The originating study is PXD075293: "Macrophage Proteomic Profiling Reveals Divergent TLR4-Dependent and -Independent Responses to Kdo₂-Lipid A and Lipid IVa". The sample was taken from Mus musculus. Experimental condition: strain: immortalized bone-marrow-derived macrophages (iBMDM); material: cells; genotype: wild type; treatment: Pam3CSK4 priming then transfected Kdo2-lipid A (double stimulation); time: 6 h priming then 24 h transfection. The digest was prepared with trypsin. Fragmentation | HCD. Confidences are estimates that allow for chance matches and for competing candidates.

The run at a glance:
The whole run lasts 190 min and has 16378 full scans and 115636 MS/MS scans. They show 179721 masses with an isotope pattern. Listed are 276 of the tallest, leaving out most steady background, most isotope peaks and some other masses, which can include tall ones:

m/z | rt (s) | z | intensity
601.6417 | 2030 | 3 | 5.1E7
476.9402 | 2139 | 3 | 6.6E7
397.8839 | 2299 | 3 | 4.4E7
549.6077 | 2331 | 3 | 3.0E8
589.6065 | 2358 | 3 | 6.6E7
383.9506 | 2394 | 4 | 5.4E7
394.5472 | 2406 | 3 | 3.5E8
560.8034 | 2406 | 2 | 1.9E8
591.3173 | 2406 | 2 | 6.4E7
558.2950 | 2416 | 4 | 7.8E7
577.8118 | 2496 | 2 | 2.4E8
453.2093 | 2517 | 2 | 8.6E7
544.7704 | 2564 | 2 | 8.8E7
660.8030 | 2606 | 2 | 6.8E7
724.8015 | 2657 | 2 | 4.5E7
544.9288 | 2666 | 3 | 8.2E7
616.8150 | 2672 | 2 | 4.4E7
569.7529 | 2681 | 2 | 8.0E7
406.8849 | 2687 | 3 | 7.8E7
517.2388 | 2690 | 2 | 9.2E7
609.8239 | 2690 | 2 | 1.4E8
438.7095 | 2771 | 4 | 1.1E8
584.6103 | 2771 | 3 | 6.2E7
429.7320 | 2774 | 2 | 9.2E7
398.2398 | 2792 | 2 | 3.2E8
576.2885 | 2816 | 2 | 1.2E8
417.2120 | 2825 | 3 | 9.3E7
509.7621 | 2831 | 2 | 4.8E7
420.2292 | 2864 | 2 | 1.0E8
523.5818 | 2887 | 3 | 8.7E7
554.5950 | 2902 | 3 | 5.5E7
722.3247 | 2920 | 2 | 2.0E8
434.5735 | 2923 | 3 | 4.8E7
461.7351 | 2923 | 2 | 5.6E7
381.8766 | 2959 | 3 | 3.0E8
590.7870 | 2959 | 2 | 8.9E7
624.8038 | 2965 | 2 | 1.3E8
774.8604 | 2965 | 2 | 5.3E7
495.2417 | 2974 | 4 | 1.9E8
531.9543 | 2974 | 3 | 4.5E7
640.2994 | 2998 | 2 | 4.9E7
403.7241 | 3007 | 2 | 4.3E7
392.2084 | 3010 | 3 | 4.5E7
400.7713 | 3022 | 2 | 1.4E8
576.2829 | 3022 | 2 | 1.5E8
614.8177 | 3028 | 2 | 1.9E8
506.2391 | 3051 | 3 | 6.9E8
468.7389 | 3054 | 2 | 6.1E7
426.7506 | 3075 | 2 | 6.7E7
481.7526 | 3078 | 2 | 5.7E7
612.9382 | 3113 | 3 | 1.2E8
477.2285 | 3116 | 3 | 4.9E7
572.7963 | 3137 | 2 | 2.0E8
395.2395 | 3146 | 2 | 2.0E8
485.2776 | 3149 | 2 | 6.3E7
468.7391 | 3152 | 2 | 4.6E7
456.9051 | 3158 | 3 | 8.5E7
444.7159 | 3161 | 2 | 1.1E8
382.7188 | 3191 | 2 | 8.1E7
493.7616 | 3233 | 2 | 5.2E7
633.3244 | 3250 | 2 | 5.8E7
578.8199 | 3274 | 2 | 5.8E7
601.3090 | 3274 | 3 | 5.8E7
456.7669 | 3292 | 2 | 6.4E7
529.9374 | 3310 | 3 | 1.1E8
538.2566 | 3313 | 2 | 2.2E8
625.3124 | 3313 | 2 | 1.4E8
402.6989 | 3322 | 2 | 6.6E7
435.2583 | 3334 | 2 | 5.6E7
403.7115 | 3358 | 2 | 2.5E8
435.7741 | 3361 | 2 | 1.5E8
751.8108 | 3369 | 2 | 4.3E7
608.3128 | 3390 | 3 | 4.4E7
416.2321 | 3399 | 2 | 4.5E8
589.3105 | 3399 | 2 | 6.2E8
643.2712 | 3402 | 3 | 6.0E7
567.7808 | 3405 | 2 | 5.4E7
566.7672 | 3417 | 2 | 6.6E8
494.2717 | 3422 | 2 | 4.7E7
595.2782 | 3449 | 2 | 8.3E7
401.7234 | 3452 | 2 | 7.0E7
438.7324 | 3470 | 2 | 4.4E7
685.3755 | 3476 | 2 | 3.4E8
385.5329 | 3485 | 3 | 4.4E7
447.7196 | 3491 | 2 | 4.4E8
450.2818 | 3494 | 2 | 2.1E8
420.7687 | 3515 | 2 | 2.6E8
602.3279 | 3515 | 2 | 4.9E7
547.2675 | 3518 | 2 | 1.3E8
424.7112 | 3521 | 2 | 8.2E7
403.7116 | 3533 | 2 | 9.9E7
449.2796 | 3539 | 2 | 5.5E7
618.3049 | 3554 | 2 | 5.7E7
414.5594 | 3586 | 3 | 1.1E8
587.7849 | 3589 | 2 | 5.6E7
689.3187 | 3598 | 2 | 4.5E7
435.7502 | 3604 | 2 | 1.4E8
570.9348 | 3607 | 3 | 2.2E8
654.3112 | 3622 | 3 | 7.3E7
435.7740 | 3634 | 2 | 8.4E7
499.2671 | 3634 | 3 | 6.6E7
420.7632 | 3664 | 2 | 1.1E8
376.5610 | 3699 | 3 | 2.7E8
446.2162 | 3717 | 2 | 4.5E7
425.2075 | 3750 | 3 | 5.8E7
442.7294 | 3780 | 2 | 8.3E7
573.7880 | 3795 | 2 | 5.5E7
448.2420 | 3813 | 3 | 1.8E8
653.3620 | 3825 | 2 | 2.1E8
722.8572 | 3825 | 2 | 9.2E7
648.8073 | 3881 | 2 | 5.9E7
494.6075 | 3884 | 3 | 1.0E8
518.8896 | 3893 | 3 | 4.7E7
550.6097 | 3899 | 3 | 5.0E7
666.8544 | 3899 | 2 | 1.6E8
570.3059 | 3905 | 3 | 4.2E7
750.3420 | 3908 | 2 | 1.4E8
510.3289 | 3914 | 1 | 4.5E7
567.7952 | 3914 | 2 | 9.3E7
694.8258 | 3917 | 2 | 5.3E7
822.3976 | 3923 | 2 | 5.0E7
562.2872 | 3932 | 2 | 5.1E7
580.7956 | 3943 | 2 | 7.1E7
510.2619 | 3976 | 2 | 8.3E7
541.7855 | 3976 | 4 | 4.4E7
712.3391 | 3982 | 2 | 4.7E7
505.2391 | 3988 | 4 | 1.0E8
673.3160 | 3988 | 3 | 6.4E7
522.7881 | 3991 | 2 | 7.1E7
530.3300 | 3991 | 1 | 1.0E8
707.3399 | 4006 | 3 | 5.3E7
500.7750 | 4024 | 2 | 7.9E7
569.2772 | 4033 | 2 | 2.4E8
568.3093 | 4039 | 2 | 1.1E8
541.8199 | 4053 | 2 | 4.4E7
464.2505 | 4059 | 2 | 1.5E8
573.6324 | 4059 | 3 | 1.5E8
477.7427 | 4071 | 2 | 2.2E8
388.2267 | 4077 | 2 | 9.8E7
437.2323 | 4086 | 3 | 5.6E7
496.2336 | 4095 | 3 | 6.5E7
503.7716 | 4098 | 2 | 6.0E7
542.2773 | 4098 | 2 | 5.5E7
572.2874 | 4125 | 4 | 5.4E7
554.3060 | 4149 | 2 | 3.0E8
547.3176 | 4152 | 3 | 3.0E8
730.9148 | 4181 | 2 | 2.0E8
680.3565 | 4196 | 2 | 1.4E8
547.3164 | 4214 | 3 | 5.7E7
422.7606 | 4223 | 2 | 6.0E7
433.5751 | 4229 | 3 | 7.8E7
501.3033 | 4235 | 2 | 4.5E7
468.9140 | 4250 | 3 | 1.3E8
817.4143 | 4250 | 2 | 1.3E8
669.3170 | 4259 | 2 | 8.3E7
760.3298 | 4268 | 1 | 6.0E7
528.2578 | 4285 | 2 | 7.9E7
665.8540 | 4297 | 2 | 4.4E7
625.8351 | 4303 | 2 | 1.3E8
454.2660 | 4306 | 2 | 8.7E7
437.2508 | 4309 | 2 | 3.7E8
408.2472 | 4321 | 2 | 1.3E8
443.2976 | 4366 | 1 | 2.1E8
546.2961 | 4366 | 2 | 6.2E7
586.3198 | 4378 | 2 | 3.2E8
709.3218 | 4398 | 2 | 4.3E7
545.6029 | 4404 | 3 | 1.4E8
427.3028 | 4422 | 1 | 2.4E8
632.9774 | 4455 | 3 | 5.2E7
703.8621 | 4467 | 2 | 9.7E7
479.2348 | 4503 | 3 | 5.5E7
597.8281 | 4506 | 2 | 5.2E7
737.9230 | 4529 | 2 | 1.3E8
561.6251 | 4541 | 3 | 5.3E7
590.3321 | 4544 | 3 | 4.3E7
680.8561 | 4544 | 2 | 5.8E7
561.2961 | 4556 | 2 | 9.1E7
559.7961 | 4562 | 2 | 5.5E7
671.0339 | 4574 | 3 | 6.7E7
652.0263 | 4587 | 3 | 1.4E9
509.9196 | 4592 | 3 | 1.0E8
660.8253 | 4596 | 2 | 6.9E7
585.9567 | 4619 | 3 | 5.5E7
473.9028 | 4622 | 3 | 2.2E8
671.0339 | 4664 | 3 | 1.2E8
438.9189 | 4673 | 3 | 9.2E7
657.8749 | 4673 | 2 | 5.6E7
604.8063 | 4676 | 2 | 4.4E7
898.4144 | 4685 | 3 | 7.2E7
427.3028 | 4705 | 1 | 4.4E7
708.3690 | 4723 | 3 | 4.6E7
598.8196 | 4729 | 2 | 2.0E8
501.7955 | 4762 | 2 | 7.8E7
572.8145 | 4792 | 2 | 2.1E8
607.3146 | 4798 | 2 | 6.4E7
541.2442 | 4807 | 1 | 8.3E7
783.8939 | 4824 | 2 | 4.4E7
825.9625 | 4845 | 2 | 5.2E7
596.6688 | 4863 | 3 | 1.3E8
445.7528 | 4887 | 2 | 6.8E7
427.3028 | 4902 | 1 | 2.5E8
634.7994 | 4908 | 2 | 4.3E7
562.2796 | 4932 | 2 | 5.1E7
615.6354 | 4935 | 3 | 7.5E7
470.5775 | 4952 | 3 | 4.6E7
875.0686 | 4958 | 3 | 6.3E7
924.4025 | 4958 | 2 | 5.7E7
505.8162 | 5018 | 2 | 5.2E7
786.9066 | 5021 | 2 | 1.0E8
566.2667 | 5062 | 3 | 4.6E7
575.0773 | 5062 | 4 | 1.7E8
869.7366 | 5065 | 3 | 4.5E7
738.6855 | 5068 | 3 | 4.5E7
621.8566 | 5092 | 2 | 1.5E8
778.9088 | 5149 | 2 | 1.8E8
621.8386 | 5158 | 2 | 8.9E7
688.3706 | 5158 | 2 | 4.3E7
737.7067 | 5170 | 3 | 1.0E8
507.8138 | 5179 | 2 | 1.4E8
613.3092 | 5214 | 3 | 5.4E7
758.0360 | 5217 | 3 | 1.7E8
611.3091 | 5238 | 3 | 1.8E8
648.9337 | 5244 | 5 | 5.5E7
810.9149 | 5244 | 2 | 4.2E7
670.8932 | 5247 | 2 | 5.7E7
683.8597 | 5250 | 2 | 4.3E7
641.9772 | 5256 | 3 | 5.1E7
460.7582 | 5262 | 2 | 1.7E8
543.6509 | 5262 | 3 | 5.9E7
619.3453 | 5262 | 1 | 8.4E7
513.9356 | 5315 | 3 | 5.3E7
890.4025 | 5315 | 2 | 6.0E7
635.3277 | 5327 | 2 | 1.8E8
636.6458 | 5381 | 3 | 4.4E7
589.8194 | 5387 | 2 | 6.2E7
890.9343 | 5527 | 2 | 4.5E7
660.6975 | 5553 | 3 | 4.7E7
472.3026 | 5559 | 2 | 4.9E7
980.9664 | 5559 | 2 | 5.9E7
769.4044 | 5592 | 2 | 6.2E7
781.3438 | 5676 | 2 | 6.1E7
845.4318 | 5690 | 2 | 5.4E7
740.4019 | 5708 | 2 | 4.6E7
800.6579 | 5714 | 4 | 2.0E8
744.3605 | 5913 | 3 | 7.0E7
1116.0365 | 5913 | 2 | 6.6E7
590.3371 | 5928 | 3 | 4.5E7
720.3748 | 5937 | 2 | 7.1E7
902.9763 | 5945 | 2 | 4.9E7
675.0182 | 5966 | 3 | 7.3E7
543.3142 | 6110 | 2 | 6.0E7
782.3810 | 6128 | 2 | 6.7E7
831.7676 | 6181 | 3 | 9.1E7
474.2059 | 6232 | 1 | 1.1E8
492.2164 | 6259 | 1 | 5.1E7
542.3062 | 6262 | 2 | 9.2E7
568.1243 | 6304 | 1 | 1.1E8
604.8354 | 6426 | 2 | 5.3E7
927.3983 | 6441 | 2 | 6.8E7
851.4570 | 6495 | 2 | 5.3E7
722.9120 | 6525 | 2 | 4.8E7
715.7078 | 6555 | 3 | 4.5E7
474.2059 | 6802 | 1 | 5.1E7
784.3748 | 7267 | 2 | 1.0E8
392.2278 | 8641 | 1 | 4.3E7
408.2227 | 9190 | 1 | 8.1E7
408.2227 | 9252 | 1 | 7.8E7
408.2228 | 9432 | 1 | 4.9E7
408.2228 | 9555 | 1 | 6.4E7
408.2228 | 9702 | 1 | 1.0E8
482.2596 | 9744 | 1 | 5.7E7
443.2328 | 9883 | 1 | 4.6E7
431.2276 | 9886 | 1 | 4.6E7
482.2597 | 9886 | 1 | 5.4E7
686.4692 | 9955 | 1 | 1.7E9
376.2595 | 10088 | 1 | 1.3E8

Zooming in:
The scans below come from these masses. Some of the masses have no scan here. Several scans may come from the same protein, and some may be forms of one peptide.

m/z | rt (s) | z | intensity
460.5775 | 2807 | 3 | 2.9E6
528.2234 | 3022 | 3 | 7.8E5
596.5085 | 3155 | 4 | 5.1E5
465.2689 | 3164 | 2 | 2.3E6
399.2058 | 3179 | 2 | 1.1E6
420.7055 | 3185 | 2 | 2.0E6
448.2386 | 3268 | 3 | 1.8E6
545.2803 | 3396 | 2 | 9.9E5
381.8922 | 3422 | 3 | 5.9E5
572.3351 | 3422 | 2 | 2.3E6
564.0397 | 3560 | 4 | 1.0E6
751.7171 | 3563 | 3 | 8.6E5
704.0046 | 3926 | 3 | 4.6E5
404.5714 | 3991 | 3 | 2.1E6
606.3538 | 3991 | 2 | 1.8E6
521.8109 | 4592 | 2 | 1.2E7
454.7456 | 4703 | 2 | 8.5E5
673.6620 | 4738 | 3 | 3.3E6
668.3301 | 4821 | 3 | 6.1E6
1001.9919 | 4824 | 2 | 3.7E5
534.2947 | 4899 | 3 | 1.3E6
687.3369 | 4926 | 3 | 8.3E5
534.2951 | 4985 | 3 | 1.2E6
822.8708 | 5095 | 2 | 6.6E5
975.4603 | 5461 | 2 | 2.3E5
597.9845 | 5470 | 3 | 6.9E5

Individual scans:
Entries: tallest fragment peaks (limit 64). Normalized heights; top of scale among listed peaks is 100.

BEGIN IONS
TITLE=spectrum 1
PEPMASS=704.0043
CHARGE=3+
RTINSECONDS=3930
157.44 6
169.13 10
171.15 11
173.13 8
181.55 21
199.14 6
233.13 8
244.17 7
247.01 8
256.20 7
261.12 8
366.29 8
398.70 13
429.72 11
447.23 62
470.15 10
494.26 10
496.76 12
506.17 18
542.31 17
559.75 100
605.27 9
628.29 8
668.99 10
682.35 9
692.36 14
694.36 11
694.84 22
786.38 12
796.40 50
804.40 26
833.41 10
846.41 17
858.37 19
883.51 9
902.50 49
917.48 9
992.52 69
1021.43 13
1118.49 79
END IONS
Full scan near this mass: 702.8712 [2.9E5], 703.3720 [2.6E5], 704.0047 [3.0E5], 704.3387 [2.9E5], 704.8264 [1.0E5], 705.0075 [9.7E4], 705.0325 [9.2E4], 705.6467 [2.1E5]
ID: STGREPPAPVPYQNYYDR
Match probability: 0.90
Marked peaks: 559.75 (y8++); 1118.49 (y8+); 992.52 (b10+); 447.23 (b9++); 796.40 (b8+); 858.37 (y6+); 1021.43 (y7+); 398.70 (b8++); 496.76 (b10++); 261.12 (internal PY); 233.13 (internal PY-CO)

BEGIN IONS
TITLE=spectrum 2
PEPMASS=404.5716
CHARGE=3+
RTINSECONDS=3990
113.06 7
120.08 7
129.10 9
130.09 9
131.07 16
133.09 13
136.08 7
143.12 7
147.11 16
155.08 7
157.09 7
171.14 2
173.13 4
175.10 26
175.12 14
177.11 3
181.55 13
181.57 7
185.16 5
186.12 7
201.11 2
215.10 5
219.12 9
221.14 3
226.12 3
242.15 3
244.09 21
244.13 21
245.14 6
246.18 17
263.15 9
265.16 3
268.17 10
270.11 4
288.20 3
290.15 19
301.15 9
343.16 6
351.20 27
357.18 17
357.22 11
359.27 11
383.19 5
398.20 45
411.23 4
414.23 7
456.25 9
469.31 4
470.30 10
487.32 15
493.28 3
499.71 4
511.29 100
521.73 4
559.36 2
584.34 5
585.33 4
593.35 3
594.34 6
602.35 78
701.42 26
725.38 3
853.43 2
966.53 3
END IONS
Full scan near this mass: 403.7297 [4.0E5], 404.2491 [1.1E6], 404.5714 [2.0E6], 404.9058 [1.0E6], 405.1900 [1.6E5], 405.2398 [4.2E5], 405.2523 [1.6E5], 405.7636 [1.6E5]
ID: KDPGLVDQLVK
Match probability: 0.99
Marked peaks: 511.29 (b5+); 602.35 (y5+); 398.20 (b4+); 701.42 (y6+); 244.13 (b2+); 244.09 (internal DQ); 246.18 (y2+); 357.18 (internal DQL); 147.11 (y1+); 487.32 (y4+); 359.27 (y3+); 268.17 (internal PGL); 470.30 (y4-NH3+); 130.09 (y1-NH3+); 456.25 (internal LVDQ); 129.10 (y1-H2O+); 155.08 (internal PG); 343.16 (internal VDQ); 215.10 (internal VD); 584.34 (y5-H2O+); 383.19 (internal DPGL); 270.11 (internal DPG); 469.31 (y4-H2O+); 493.28 (b5-H2O+); 725.38 (b7+); 966.53 (b9+); 226.12 (b2-H2O+); 242.15 (internal QL); 853.43 (b8+)

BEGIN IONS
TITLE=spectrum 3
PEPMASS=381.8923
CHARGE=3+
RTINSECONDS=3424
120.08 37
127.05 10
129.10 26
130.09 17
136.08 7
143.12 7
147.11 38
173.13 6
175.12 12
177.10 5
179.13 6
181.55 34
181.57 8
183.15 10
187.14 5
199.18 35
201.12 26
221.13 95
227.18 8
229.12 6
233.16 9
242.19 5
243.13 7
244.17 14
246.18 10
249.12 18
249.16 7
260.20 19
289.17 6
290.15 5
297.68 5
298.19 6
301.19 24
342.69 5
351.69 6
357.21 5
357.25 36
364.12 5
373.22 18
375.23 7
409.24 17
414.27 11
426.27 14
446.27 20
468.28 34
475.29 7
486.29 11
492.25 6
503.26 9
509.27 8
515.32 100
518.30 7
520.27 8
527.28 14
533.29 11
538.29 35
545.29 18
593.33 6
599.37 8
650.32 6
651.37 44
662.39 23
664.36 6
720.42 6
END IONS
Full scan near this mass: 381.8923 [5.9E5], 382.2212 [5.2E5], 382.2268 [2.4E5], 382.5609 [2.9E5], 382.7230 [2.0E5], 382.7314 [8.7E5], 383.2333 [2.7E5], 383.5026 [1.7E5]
ID: KDISTLEPLK
Match probability: 0.70
Also possible: KDLSTIEPLK, 0.25
The I/L forms fit the peaks equally well.
Marked peaks, taking the likeliest candidate: 147.11 (y1+); 357.25 (y3+); 468.28 (y4-H2O+); 129.10 (y1-H2O+); 260.20 (y2+); 545.29 (b5+); 130.09 (y1-NH3+); 527.28 (b5-H2O+); 486.29 (y4+); 599.37 (y5+); 179.13 (y3++); 242.19 (y2-H2O+); 357.21 (b3+)

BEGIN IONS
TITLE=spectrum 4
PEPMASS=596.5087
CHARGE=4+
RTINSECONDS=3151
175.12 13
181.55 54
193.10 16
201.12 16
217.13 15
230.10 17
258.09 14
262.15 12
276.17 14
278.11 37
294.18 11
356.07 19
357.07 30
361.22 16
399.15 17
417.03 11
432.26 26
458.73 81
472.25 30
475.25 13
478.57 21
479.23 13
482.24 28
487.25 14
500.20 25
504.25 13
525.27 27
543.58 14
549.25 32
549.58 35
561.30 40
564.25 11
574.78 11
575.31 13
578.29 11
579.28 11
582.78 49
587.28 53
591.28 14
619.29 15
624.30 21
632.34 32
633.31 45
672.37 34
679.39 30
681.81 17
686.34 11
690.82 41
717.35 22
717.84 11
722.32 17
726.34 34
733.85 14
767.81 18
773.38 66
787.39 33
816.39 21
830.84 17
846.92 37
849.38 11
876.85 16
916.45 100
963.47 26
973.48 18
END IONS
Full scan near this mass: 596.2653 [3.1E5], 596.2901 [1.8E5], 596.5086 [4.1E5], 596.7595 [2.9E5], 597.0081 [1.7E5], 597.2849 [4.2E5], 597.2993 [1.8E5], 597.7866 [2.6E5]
ID: (+57.02)-PKHEFSVDM(+15.99)TC(+57.02)EGC(+57.02)AEAVSR
Match probability: 0.15
Also possible: PK(+57.02)HEFSVDM(+15.99)TC(+57.02)EGC(+57.02)AEAVSR, 0.05; PKH(+57.02)EFSVDM(+15.99)TC(+57.02)EGC(+57.02)AEAVSR, 0.05
Positional isomers that this scan does not fully resolve.
Marked peaks, taking the likeliest candidate: 561.30 (y5+); 632.34 (y6+); 432.26 (y4+); 767.81 (b12++); 361.22 (y3+); 175.12 (y1+); 262.15 (y2+); 849.38 (y8+); 564.25 (b9-NH3++)

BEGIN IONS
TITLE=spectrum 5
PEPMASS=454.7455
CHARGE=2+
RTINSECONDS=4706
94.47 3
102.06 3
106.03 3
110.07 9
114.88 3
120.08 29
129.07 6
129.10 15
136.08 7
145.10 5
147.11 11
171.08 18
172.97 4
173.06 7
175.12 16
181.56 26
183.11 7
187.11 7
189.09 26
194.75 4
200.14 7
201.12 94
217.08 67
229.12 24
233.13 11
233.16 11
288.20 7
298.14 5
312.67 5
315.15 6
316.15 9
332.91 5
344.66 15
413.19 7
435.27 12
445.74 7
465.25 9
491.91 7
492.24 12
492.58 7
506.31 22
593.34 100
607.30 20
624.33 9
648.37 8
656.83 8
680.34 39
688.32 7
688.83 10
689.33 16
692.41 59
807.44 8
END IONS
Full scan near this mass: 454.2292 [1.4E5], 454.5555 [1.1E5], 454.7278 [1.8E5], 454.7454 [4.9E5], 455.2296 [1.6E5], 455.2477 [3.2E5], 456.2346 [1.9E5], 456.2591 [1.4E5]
ID: TDVSAFLR
Match probability: 0.99
Marked peaks: 593.34 (y5+); 217.08 (b2+); 692.41 (y6+); 120.08 (Imm-F); 189.09 (a2+); 506.31 (y4+); 175.12 (y1+); 435.27 (y3+); 316.15 (b3+); 807.44 (y7+); 187.11 (internal VS); 445.74 (precursor-H2O++); 288.20 (y2+); 298.14 (b3-H2O+)

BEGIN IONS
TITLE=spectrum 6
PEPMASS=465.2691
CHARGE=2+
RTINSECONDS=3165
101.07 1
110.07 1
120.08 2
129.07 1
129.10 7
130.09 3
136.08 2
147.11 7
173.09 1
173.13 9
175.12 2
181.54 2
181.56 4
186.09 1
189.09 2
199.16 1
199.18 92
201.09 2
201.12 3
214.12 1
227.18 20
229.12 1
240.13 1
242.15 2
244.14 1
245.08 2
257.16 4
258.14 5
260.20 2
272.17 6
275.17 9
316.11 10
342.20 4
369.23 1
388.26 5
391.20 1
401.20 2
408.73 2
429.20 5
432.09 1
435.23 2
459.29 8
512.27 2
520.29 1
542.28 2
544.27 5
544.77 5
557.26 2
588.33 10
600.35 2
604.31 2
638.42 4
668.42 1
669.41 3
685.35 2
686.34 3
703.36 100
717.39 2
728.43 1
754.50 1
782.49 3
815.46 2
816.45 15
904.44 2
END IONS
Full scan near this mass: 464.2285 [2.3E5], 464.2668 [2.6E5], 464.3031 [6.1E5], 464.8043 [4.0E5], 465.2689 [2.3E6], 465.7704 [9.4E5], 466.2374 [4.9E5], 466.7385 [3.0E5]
ID: LIDEAIQK
Match probability: 0.99
Marked peaks: 703.36 (y6+); 199.18 (a2+); 227.18 (b2+); 816.45 (y7+); 316.11 (internal DEA); 588.33 (y5+); 275.17 (y2+); 459.29 (y4+); 129.10 (y1-H2O+); 147.11 (y1+); 258.14 (y2-NH3+); 429.20 (internal IDEA); 388.26 (y3+); 342.20 (b3+); 257.16 (y2-H2O+); 201.12 (internal ID-CO); 130.09 (y1-NH3+); 686.34 (y6-NH3+); 245.08 (internal DE); 408.73 (y7++); 685.35 (y6-H2O+); 542.28 (b5+); 242.15 (internal IQ); 201.09 (internal EA); 229.12 (internal ID); 101.07 (Imm-Q); 173.09 (internal EA-CO)

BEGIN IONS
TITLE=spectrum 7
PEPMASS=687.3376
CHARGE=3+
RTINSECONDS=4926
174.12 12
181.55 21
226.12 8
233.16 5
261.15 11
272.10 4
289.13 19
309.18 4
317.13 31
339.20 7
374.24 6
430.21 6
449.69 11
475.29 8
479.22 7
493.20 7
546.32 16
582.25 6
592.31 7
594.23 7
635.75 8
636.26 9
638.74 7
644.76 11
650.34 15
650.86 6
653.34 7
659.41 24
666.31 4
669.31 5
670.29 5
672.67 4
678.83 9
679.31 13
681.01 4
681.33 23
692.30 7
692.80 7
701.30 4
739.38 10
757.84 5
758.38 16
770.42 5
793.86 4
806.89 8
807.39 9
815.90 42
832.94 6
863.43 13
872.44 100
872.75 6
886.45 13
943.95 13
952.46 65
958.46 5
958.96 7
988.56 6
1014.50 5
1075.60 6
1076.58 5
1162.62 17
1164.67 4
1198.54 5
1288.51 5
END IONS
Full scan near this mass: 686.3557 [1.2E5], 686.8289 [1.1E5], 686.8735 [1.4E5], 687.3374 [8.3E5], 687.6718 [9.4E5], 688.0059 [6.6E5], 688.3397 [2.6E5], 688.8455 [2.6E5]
ID: (+57.02)-VC(+57.02)IDSEHSSDTLLATLNK
Match probability: 0.55
Marked peaks: 872.44 (y16++); 952.46 (y17++); 815.90 (y15++); 317.13 (b2+); 659.41 (y6+); 681.33 (precursor-H2O+++); 289.13 (a2+); 1162.62 (y11+); 758.38 (y14++); 546.32 (y5+); 650.34 (y12++); 863.43 (y16-H2O++); 449.69 (b7++); 261.15 (y2+); 644.76 (b11++); 636.26 (b11-H2O++ isotope); 807.39 (y15-NH3++); 475.29 (y4+); 635.75 (b11-H2O++); 806.89 (y15-H2O++); 692.80 (b12-H2O++ isotope); 493.20 (b8++); 692.30 (b12-H2O++); 594.23 (b10++); 1075.60 (y10+); 374.24 (y3+); 988.56 (y9+); 430.21 (b3+); 757.84 (b13++); 1288.51 (b11+); 701.30 (b12++)

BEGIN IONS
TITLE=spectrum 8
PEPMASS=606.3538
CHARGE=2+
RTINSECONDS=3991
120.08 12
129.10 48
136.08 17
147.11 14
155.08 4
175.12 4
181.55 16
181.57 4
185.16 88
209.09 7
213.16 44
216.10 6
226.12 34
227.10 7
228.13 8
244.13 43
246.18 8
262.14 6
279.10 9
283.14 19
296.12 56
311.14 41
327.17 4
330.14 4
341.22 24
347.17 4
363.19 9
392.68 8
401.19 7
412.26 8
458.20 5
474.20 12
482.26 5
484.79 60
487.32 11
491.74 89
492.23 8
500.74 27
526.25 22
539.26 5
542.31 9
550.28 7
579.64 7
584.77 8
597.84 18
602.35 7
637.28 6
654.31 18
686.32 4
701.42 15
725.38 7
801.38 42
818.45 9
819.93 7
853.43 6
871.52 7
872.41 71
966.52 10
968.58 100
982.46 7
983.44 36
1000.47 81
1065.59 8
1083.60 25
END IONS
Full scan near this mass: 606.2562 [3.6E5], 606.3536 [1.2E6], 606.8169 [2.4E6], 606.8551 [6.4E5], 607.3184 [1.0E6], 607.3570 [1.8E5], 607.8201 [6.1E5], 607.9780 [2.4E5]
The same neutral mass as scan 2, at another charge and at about the same time. The peaks in common include scan 2's b7+, b8+, b9+, y1+, y2+, y4+, y5+ and y6+.
ID: KDPGLVDQLVK
Match probability: 0.99
Marked peaks: 968.58 (y9+); 484.79 (y9++); 129.10 (y1-H2O+); 244.13 (b2+); 226.12 (b2-H2O+); 1083.60 (y10+); 341.22 (internal QLV); 597.84 (precursor-NH3++); 701.42 (y6+); 147.11 (y1+); 487.32 (y4+); 966.52 (b9+); 542.31 (y10++); 1065.59 (b10+); 246.18 (y2+); 227.10 (b2-NH3+); 871.52 (y8+); 725.38 (b7+); 602.35 (y5+); 853.43 (b8+); 482.26 (internal PGLVD)

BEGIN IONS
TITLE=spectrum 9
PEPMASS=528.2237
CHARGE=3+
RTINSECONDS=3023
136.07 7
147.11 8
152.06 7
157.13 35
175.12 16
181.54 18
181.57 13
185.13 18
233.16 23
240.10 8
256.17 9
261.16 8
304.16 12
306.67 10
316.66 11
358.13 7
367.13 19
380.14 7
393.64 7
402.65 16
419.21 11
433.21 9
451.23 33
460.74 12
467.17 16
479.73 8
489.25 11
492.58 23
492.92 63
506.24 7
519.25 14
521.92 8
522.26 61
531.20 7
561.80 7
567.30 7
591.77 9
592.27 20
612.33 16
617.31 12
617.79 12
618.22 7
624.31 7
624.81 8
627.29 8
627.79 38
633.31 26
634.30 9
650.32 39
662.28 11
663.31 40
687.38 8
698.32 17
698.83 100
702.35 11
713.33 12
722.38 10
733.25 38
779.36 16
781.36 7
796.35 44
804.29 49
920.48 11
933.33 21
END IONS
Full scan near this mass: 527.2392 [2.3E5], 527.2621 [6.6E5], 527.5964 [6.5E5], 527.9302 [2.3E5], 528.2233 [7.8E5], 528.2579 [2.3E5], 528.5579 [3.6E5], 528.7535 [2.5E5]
ID: C(+57.02)RDADDAEQAFER
Match probability: 0.99
Marked peaks: 522.26 (y4+); 804.29 (b7+); 650.32 (y5+); 733.25 (b6+); 451.23 (y3+); 933.33 (b8+); 367.13 (b6++); 175.12 (y1+); 467.17 (b8++); 402.65 (b7++); 779.36 (y6+); 304.16 (y2+); 316.66 (y5-H2O++); 531.20 (b9++); 618.22 (b5+); 393.64 (b7-H2O++); 358.13 (b6-H2O++)

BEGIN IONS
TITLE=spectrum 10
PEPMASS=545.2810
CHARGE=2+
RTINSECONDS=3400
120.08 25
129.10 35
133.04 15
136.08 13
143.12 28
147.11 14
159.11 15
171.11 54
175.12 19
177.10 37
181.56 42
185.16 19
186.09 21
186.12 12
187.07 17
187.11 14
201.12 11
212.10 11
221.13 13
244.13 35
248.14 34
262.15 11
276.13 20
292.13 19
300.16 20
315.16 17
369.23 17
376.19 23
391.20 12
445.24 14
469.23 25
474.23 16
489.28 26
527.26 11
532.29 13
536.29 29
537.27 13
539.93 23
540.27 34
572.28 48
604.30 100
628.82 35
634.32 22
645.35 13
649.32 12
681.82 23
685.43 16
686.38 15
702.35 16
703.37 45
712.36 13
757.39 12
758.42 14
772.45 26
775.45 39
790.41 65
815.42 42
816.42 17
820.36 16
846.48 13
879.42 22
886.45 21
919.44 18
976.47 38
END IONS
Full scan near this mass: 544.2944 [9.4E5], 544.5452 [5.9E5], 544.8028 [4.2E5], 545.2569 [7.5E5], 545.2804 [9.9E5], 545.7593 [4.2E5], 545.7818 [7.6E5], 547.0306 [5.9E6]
ID: LGESVDLNSR
Match probability: 0.99
Marked peaks: 604.30 (y5+); 790.41 (y7+); 171.11 (b2+); 703.37 (y6+); 976.47 (y9+); 143.12 (a2+); 489.28 (y4+); 376.19 (y3+); 300.16 (b3+); 175.12 (y1+); 919.44 (y8+); 315.16 (internal LNS); 262.15 (y2+)

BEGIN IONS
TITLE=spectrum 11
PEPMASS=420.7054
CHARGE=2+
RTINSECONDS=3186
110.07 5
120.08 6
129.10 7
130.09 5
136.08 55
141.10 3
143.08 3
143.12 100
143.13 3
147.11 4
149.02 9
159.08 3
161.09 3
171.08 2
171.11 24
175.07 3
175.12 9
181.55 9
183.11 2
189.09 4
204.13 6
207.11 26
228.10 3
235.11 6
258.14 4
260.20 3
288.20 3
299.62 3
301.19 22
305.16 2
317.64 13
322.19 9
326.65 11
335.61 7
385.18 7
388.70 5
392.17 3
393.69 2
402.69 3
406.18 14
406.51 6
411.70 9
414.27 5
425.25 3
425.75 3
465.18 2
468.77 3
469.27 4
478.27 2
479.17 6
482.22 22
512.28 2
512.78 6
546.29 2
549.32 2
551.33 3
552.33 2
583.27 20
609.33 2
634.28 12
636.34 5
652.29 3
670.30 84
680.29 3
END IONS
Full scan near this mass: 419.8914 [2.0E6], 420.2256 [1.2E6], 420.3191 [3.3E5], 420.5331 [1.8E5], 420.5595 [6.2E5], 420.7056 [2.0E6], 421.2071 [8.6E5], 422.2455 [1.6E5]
ID: GLSTC(+57.02)FR
Match probability: 0.98
Marked peaks: 143.12 (a2+); 670.30 (y5+); 171.11 (b2+); 482.22 (y3+); 583.27 (y4+); 326.65 (y5-H2O++); 175.12 (y1+); 411.70 (precursor-H2O++); 322.19 (y2+); 120.08 (Imm-F); 189.09 (internal ST); 258.14 (b3+); 161.09 (internal ST-CO); 652.29 (y5-H2O+); 305.16 (y2-NH3+); 171.08 (internal ST-H2O)

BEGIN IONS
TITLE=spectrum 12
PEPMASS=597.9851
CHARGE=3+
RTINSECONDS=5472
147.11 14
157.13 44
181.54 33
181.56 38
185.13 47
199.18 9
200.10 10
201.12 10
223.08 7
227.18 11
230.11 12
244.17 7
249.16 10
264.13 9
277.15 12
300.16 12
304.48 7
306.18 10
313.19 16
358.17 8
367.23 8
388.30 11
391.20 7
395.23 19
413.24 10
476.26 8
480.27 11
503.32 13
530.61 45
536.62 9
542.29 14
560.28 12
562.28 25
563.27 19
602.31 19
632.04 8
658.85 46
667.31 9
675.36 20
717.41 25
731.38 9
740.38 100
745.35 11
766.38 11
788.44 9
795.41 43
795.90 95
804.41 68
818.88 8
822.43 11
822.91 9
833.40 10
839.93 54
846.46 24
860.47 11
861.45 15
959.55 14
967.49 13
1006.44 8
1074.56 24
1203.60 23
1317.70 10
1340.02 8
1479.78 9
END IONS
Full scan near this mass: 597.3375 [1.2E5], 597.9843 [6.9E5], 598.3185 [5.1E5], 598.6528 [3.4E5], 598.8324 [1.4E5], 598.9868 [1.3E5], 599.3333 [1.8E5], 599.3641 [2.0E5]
ID: LAQYLEDLEDVDLKK
Match probability: 0.99
Marked peaks: 740.38 (y12++); 795.90 (y13-NH3++); 804.41 (y13++); 839.93 (y14++); 185.13 (b2+); 658.85 (y11++); 157.13 (a2+); 795.41 (y13-H2O++); 717.41 (y6+); 846.46 (y7+); 1074.56 (y9+); 1203.60 (y10+); 602.31 (y10++); 313.19 (b3+); 959.55 (y8+); 147.11 (y1+); 503.32 (y4+); 277.15 (internal YL); 480.27 (y8++); 388.30 (y3+); 249.16 (internal YL-CO); 200.10 (internal AQ); 833.40 (b7+); 731.38 (y12-H2O++); 1479.78 (y12+); 476.26 (b4+)

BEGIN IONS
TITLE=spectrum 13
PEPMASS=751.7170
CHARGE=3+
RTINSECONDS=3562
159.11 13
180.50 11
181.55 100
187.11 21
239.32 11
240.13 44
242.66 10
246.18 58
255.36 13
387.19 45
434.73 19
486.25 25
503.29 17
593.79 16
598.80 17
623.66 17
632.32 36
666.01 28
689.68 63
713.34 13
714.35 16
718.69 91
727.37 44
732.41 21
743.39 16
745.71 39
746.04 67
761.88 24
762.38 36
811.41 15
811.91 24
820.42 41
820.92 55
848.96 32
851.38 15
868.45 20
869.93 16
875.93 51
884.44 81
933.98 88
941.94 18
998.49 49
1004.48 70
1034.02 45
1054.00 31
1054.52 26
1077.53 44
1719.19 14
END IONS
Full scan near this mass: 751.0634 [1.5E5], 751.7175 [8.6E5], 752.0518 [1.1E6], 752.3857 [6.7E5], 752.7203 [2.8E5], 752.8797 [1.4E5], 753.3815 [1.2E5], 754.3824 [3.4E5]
ID: VSAEVQSVKEEQAHVEQEVK
Match probability: 0.99
Marked peaks: 718.69 (y19+++); 933.98 (y16++); 884.44 (y15++); 1004.48 (b18++); 746.04 (precursor-NH3+++); 689.68 (y18+++); 246.18 (y2+); 820.92 (y14++ isotope); 875.93 (b16++); 998.49 (y17++); 1034.02 (y18++); 387.19 (b4+); 240.13 (b3-H2O+); 1077.53 (y19++); 727.37 (y12++); 820.42 (y14++); 745.71 (precursor-H2O+++); 632.32 (y5+); 762.38 (b14++ isotope); 486.25 (b5+); 811.91 (y14-NH3++); 761.88 (b14++); 187.11 (b2+); 868.45 (y7+); 434.73 (y7++); 598.80 (y10++); 503.29 (y4+); 593.79 (b11++); 811.41 (b15++); 159.11 (a2+)

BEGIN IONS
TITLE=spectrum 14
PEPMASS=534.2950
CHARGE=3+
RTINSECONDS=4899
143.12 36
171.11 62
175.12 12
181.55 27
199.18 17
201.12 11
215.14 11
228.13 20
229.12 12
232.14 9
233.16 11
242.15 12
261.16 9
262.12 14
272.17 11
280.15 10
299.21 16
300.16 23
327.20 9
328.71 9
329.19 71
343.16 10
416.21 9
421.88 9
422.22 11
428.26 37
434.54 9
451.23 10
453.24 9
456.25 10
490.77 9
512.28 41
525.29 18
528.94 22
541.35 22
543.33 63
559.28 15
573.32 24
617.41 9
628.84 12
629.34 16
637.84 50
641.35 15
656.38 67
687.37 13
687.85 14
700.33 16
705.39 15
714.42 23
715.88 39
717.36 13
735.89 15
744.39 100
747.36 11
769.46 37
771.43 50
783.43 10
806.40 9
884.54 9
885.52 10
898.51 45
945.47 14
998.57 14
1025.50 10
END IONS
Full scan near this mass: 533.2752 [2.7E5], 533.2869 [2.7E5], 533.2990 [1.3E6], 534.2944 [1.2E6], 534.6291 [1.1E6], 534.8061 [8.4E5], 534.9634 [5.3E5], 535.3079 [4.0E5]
ID: LGGVEFNIDLPNKK(+57.02)
Match probability: 0.45
Also possible: LGGVEFNIDLPNK(+57.02)K, 0.30
Positional isomers that this scan does not fully resolve.
Marked peaks, taking the likeliest candidate: 744.39 (y13++); 543.33 (y4+); 171.11 (b2+); 637.84 (y10++); 771.43 (y6+); 715.88 (y12++); 428.26 (y3-H2O+); 143.12 (a2+); 573.32 (y9++); 228.13 (b3+); 299.21 (a4+); 700.33 (b7-NH3+); 735.89 (y13-NH3++); 998.57 (y8+); 945.47 (b9+); 262.12 (internal FN); 717.36 (b7+); 687.37 (y11++); 229.12 (internal VE); 628.84 (y10-H2O++); 201.12 (internal VE-CO); 272.17 (y4++); 343.16 (internal NID); 456.25 (b5+); 328.71 (y5++); 327.20 (b4+)

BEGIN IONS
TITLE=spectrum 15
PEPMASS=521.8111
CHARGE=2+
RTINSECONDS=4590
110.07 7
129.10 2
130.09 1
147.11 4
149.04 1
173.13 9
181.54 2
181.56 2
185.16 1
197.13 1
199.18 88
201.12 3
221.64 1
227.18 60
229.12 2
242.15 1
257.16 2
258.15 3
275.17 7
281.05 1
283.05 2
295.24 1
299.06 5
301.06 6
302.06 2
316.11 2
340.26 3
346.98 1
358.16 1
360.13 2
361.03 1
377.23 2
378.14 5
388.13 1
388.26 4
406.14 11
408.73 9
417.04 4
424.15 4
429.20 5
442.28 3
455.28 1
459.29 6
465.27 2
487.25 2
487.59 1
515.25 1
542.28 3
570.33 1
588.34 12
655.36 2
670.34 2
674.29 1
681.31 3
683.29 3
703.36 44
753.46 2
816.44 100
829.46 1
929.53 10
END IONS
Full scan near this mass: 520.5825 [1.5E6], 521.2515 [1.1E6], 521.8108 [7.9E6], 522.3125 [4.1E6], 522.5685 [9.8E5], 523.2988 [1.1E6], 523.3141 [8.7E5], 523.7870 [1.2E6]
Compared with scan 6, this peptide measures about 113.08 Da heavier. Shared peaks include scan 6's y1+, y2+, y3+, y4+, y5+, y6+, y7+ and y7++. Moved by the same mass: that scan's b3+ to 455.28 (b4+ here), b5+ to 655.36 (b6+ here).
ID: LLIDEAIQK
Match probability: 0.99
Marked peaks: 816.44 (y7+); 199.18 (a2+); 227.18 (b2+); 703.36 (y6+); 588.34 (y5+); 929.53 (y8+); 408.73 (y7++); 275.17 (y2+); 459.29 (y4+); 429.20 (internal IDEA); 147.11 (y1+); 388.26 (y3+); 201.12 (internal ID-CO); 340.26 (b3+); 258.15 (y2-NH3+); 129.10 (y1-H2O+); 465.27 (y8++); 316.11 (internal DEA); 229.12 (internal ID); 655.36 (b6+); 257.16 (y2-H2O+); 242.15 (internal IQ); 130.09 (y1-NH3+); 455.28 (b4+); 570.33 (y5-H2O+); 358.16 (internal IDE)

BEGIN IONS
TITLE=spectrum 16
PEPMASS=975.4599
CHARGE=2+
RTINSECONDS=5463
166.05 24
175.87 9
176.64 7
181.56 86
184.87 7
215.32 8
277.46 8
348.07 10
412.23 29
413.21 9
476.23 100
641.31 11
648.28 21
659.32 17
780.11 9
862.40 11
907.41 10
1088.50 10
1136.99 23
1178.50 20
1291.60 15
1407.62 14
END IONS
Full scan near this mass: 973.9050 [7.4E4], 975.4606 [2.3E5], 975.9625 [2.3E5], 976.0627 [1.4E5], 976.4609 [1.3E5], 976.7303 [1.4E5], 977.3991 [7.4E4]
ID: SLTELDLSDNTLGDPGM(+15.99)R
Match probability: 0.90
Marked peaks: 476.23 (y4+); 648.28 (y6+); 1178.50 (y11+); 659.32 (b6+); 1291.60 (y12+); 862.40 (y8+); 641.31 (b6-H2O+); 1088.50 (b10+); 413.21 (b4-H2O+)

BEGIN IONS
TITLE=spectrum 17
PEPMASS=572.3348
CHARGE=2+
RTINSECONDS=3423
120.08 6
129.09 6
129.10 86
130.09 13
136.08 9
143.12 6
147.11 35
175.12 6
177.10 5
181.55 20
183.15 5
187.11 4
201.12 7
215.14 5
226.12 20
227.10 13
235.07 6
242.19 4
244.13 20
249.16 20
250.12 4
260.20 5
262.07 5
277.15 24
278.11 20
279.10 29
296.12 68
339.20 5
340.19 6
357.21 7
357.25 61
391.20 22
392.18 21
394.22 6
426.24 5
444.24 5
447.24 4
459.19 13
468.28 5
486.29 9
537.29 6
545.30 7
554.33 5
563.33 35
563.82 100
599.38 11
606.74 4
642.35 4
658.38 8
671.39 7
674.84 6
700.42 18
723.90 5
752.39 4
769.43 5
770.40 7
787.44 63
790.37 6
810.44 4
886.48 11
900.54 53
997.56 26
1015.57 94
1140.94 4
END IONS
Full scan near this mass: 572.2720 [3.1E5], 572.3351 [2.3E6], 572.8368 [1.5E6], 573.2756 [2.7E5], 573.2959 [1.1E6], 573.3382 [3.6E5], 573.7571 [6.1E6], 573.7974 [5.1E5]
ID: KDISTLEPLK
Match probability: 0.70
Also possible: KDLSTIEPLK, 0.25
The I/L forms fit the peaks equally well.
Marked peaks, taking the likeliest candidate: 563.82 (precursor-NH3++); 1015.57 (y9+); 129.10 (y1-H2O+); 357.25 (y3+); 900.54 (y8+); 563.33 (precursor-H2O++); 147.11 (y1+); 997.56 (b9+); 226.12 (b2-H2O+); 244.13 (b2+); 700.42 (y6+); 130.09 (y1-NH3+); 227.10 (b2-NH3+); 599.38 (y5+); 486.29 (y4+); 658.38 (b6+); 770.40 (b7-NH3+); 357.21 (b3+); 201.12 (internal IS); 545.30 (b5+); 394.22 (b7++); 340.19 (b3-NH3+); 339.20 (b3-H2O+); 260.20 (y2+); 215.14 (internal TL); 468.28 (y4-H2O+); 444.24 (b4+); 426.24 (b4-H2O+); 242.19 (y2-H2O+)

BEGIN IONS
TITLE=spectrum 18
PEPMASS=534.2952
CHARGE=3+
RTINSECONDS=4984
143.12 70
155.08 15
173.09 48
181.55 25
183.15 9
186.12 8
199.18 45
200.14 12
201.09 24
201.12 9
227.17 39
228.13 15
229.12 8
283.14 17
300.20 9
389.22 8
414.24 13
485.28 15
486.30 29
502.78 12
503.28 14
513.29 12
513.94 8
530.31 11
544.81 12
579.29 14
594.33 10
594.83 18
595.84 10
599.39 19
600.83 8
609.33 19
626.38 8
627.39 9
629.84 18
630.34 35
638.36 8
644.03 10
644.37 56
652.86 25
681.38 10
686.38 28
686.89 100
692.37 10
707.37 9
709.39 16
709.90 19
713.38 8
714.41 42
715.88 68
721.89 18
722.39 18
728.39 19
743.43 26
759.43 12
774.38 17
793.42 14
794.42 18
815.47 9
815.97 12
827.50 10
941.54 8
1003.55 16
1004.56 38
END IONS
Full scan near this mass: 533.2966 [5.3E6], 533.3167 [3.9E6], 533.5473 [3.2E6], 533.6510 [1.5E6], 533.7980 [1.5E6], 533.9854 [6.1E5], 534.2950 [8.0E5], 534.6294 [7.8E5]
ID: (+57.02)-LGGVEFNIDLPNKK
Match probability: 0.70
Marked peaks: 143.12 (a1+); 715.88 (y13++); 714.41 (y6+); 486.30 (y4+); 599.39 (y5+); 609.33 (y10++); 774.38 (b7+); 228.13 (b2+); 544.81 (y9++); 200.14 (a2+); 827.50 (y7+); 300.20 (y5++); 707.37 (y13-NH3++); 941.54 (y8+)

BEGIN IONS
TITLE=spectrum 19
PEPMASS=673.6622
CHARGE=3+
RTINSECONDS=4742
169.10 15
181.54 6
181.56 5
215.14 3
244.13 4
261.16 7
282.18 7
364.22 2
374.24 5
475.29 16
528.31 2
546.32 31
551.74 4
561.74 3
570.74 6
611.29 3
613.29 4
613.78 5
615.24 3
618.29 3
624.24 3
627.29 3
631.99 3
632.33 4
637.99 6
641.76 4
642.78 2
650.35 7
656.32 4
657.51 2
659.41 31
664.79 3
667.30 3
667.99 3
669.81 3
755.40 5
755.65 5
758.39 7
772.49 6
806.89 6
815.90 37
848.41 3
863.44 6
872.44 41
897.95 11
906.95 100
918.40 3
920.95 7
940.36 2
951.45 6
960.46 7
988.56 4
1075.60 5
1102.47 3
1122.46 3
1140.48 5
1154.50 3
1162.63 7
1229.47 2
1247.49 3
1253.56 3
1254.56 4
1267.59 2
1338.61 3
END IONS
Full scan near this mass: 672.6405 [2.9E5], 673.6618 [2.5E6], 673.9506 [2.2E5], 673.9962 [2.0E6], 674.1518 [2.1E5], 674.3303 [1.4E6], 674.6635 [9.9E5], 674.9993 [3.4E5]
ID: not identified

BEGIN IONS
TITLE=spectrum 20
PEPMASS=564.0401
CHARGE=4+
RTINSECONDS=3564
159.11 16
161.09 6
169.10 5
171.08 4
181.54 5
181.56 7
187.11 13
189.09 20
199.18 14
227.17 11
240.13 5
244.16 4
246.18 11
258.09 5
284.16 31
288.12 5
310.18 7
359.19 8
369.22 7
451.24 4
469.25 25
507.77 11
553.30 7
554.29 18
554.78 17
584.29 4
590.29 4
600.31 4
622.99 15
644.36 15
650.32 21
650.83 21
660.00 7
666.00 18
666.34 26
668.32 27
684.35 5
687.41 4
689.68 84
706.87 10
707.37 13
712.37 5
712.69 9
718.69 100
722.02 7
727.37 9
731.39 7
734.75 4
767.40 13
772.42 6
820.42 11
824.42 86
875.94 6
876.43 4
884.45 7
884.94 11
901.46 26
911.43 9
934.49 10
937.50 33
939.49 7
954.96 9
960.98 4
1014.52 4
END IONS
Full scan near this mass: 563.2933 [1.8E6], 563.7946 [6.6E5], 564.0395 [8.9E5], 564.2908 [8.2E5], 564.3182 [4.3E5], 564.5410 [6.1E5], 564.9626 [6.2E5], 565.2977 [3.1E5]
The same neutral mass as scan 13, at another charge and at about the same time. Shared peaks include that scan's b2+, b16++, y2+, y12++, y14++, y15++, y18+++ and y19+++.
ID: VSAEVQSVKEEQAHVEQEVK
Match probability: 0.99
Marked peaks: 718.69 (y19+++); 689.68 (y18+++); 666.34 (y17+++ isotope); 666.00 (y17+++); 159.11 (a2+); 622.99 (y16+++); 187.11 (b2+); 246.18 (y2+); 820.42 (y14++); 884.94 (y15++ isotope); 727.37 (y12++); 884.45 (y15++); 731.39 (y6+); 939.49 (y8+); 875.94 (b16++); 240.13 (b3-H2O+); 288.12 (internal SAE); 684.35 (b13-H2O++); 169.10 (b2-H2O+); 584.29 (b16+++)

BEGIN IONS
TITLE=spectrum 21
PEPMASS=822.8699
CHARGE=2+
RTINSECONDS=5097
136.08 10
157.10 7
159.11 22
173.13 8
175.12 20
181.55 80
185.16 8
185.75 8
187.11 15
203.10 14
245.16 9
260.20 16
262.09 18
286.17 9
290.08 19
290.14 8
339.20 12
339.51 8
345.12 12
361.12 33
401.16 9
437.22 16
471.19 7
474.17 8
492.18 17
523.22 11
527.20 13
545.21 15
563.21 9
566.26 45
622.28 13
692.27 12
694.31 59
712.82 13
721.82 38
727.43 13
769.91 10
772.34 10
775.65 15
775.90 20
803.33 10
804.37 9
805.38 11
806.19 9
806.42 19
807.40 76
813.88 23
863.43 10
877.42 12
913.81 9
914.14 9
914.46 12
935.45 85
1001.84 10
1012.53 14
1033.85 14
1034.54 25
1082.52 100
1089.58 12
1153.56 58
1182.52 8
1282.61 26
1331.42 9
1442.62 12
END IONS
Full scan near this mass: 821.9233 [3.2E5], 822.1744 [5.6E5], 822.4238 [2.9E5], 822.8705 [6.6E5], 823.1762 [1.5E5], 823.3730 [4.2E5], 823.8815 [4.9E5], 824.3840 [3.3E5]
ID: TTC(+57.02)EAFQLQEFDR
Match probability: 0.99
Marked peaks: 1082.52 (y8+); 935.45 (y7+); 807.40 (y6+); 694.31 (y5+); 1153.56 (y9+); 566.26 (y4+); 721.82 (y11++); 361.12 (internal C(+57.02)EA); 1282.61 (y10+); 175.12 (y1+); 290.08 (internal C(+57.02)E); 262.09 (internal TC(+57.02)); 492.18 (b4+); 437.22 (y3+); 545.21 (b5-H2O+); 203.10 (b2+); 712.82 (y11-H2O++); 345.12 (b3-H2O+); 1442.62 (y11+); 692.27 (b6-H2O+); 772.34 (y12++); 563.21 (b5+); 290.14 (y2+); 474.17 (b4-H2O+)

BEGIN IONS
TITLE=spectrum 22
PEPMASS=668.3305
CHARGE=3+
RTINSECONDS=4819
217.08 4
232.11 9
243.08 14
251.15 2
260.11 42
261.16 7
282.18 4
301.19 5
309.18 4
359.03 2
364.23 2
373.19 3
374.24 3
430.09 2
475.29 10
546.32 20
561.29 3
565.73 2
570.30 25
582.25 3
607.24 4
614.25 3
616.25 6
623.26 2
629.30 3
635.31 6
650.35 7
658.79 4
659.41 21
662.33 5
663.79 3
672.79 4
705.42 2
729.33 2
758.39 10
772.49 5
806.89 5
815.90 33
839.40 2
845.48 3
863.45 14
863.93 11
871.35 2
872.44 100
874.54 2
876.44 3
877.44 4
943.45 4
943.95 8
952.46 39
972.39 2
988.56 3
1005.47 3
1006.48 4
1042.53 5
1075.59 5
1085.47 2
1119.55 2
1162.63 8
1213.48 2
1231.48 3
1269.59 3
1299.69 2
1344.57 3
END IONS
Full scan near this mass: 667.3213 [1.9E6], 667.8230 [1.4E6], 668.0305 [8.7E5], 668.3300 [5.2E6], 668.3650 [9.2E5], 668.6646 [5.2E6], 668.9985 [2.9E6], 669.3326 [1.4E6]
ID: VC(+57.02)IDSEHSSDTLLATLNK
Match probability: 0.99
Marked peaks: 872.44 (y16++); 260.11 (b2+); 952.46 (y17++); 815.90 (y15++); 659.41 (y6+); 546.32 (y5+); 863.93 (y16-NH3++); 475.29 (y4+); 758.39 (y14++); 232.11 (a2+); 1162.63 (y11+); 943.95 (y17-NH3++); 650.35 (y12++); 261.16 (y2+); 635.31 (y17+++); 616.25 (b11++); 1075.59 (y10+); 662.33 (precursor-H2O+++); 772.49 (y7+); 806.89 (y15-H2O++); 217.08 (internal SE); 607.24 (b11-H2O++); 943.45 (y17-H2O++); 672.79 (b12++); 373.19 (b3+); 1231.48 (b11+); 374.24 (y3+); 1344.57 (b12+); 988.56 (y9+); 663.79 (b12-H2O++); 1213.48 (b11-H2O+); 565.73 (b10++); 729.33 (b13++); 1299.69 (y12+)

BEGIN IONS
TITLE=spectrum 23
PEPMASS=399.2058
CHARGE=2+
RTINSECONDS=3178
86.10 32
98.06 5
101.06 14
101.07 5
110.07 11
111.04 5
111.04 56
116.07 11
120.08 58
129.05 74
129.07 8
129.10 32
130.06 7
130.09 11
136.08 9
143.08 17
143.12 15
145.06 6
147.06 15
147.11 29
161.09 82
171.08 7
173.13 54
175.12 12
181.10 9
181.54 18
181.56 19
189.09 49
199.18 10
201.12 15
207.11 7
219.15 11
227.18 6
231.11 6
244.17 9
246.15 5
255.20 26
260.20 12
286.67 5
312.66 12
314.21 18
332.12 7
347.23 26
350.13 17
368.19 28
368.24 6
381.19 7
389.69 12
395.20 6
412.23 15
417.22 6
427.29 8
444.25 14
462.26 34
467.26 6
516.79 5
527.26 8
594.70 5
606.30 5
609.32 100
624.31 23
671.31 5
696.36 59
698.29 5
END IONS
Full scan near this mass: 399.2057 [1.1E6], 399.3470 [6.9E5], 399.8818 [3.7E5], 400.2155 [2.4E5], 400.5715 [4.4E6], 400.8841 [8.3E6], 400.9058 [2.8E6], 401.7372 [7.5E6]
ID: TSFDSLK
Match probability: 0.99
Marked peaks: 609.32 (y5+); 161.09 (a2+); 696.36 (y6+); 120.08 (Imm-F); 173.13 (internal SL-CO); 189.09 (b2+); 462.26 (y4+); 86.10 (Imm-L/I); 129.10 (y1-H2O+); 147.11 (y1+); 347.23 (y3+); 350.13 (internal SFD); 201.12 (internal SL); 444.25 (y4-H2O+); 260.20 (y2+); 130.09 (y1-NH3+); 171.08 (b2-H2O+); 332.12 (internal SFD-H2O)

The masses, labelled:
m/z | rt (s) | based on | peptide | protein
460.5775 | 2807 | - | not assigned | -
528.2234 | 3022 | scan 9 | C(+57.02)RDADDAEQAFER | Pstpip1
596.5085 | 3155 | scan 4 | (+57.02)-PKHEFSVDM(+15.99)TC(+57.02)EGC(+57.02)AEAVSR (only a guess) | Atox1, if the peptide is right
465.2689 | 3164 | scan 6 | LIDEAIQK | Sars1
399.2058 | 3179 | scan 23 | TSFDSLK | Pstpip1
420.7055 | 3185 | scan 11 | GLSTC(+57.02)FR | Sars1
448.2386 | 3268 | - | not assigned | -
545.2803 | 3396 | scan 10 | LGESVDLNSR | Nlrp3
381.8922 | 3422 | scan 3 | KDISTLEPLK (I or L uncertain) | Anp32a (or a close relative)
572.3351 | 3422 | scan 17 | KDISTLEPLK (I or L uncertain) | Anp32a (or a close relative)
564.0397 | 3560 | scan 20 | VSAEVQSVKEEQAHVEQEVK | Msr1
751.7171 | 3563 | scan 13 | VSAEVQSVKEEQAHVEQEVK | Msr1
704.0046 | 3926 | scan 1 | STGREPPAPVPYQNYYDR | Pstpip1
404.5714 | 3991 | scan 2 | KDPGLVDQLVK | Sars1
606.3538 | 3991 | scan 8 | KDPGLVDQLVK | Sars1
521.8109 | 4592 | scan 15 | LLIDEAIQK | Sars1
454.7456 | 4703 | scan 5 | TDVSAFLR | Nlrp3
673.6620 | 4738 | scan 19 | not assigned | -
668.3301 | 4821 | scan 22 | VC(+57.02)IDSEHSSDTLLATLNK | Atox1
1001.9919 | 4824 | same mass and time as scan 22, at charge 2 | VC(+57.02)IDSEHSSDTLLATLNK | Atox1
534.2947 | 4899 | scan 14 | LGGVEFNIDLPNKK(+57.02) (only a guess) | Atox1, if the peptide is right
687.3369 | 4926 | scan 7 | (+57.02)-VC(+57.02)IDSEHSSDTLLATLNK (uncertain) | Atox1, if the peptide is right
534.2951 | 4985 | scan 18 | (+57.02)-LGGVEFNIDLPNKK (uncertain) | Atox1, if the peptide is right
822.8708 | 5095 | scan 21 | TTC(+57.02)EAFQLQEFDR | Pstpip1
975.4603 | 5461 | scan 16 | SLTELDLSDNTLGDPGM(+15.99)R | Nlrp3
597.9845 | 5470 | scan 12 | LAQYLEDLEDVDLKK | Nlrp3

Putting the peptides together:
- Scans 1, 9, 21 and 23: 4 peptides of Proline-serine-threonine phosphatase-interacting protein 1 (Pstpip1, P97814). These scans cover residues 75-81, 148-160, 211-223 and 273-290 of its 415 residues.
- Scans 2, 6, 8, 11 and 15: 4 peptides of Serine--tRNA ligase, cytoplasmic (Sars1, P26638). These scans cover residues 28-38, 108-116 and 296-302 of its 512 residues.
- Scans 5, 10, 12 and 16: 4 peptides of NACHT, LRR and PYD domains-containing protein 3 (Nlrp3, Q8R4B8). These scans cover residues 8-22, 154-163, 493-500 and 739-756 of its 1033 residues.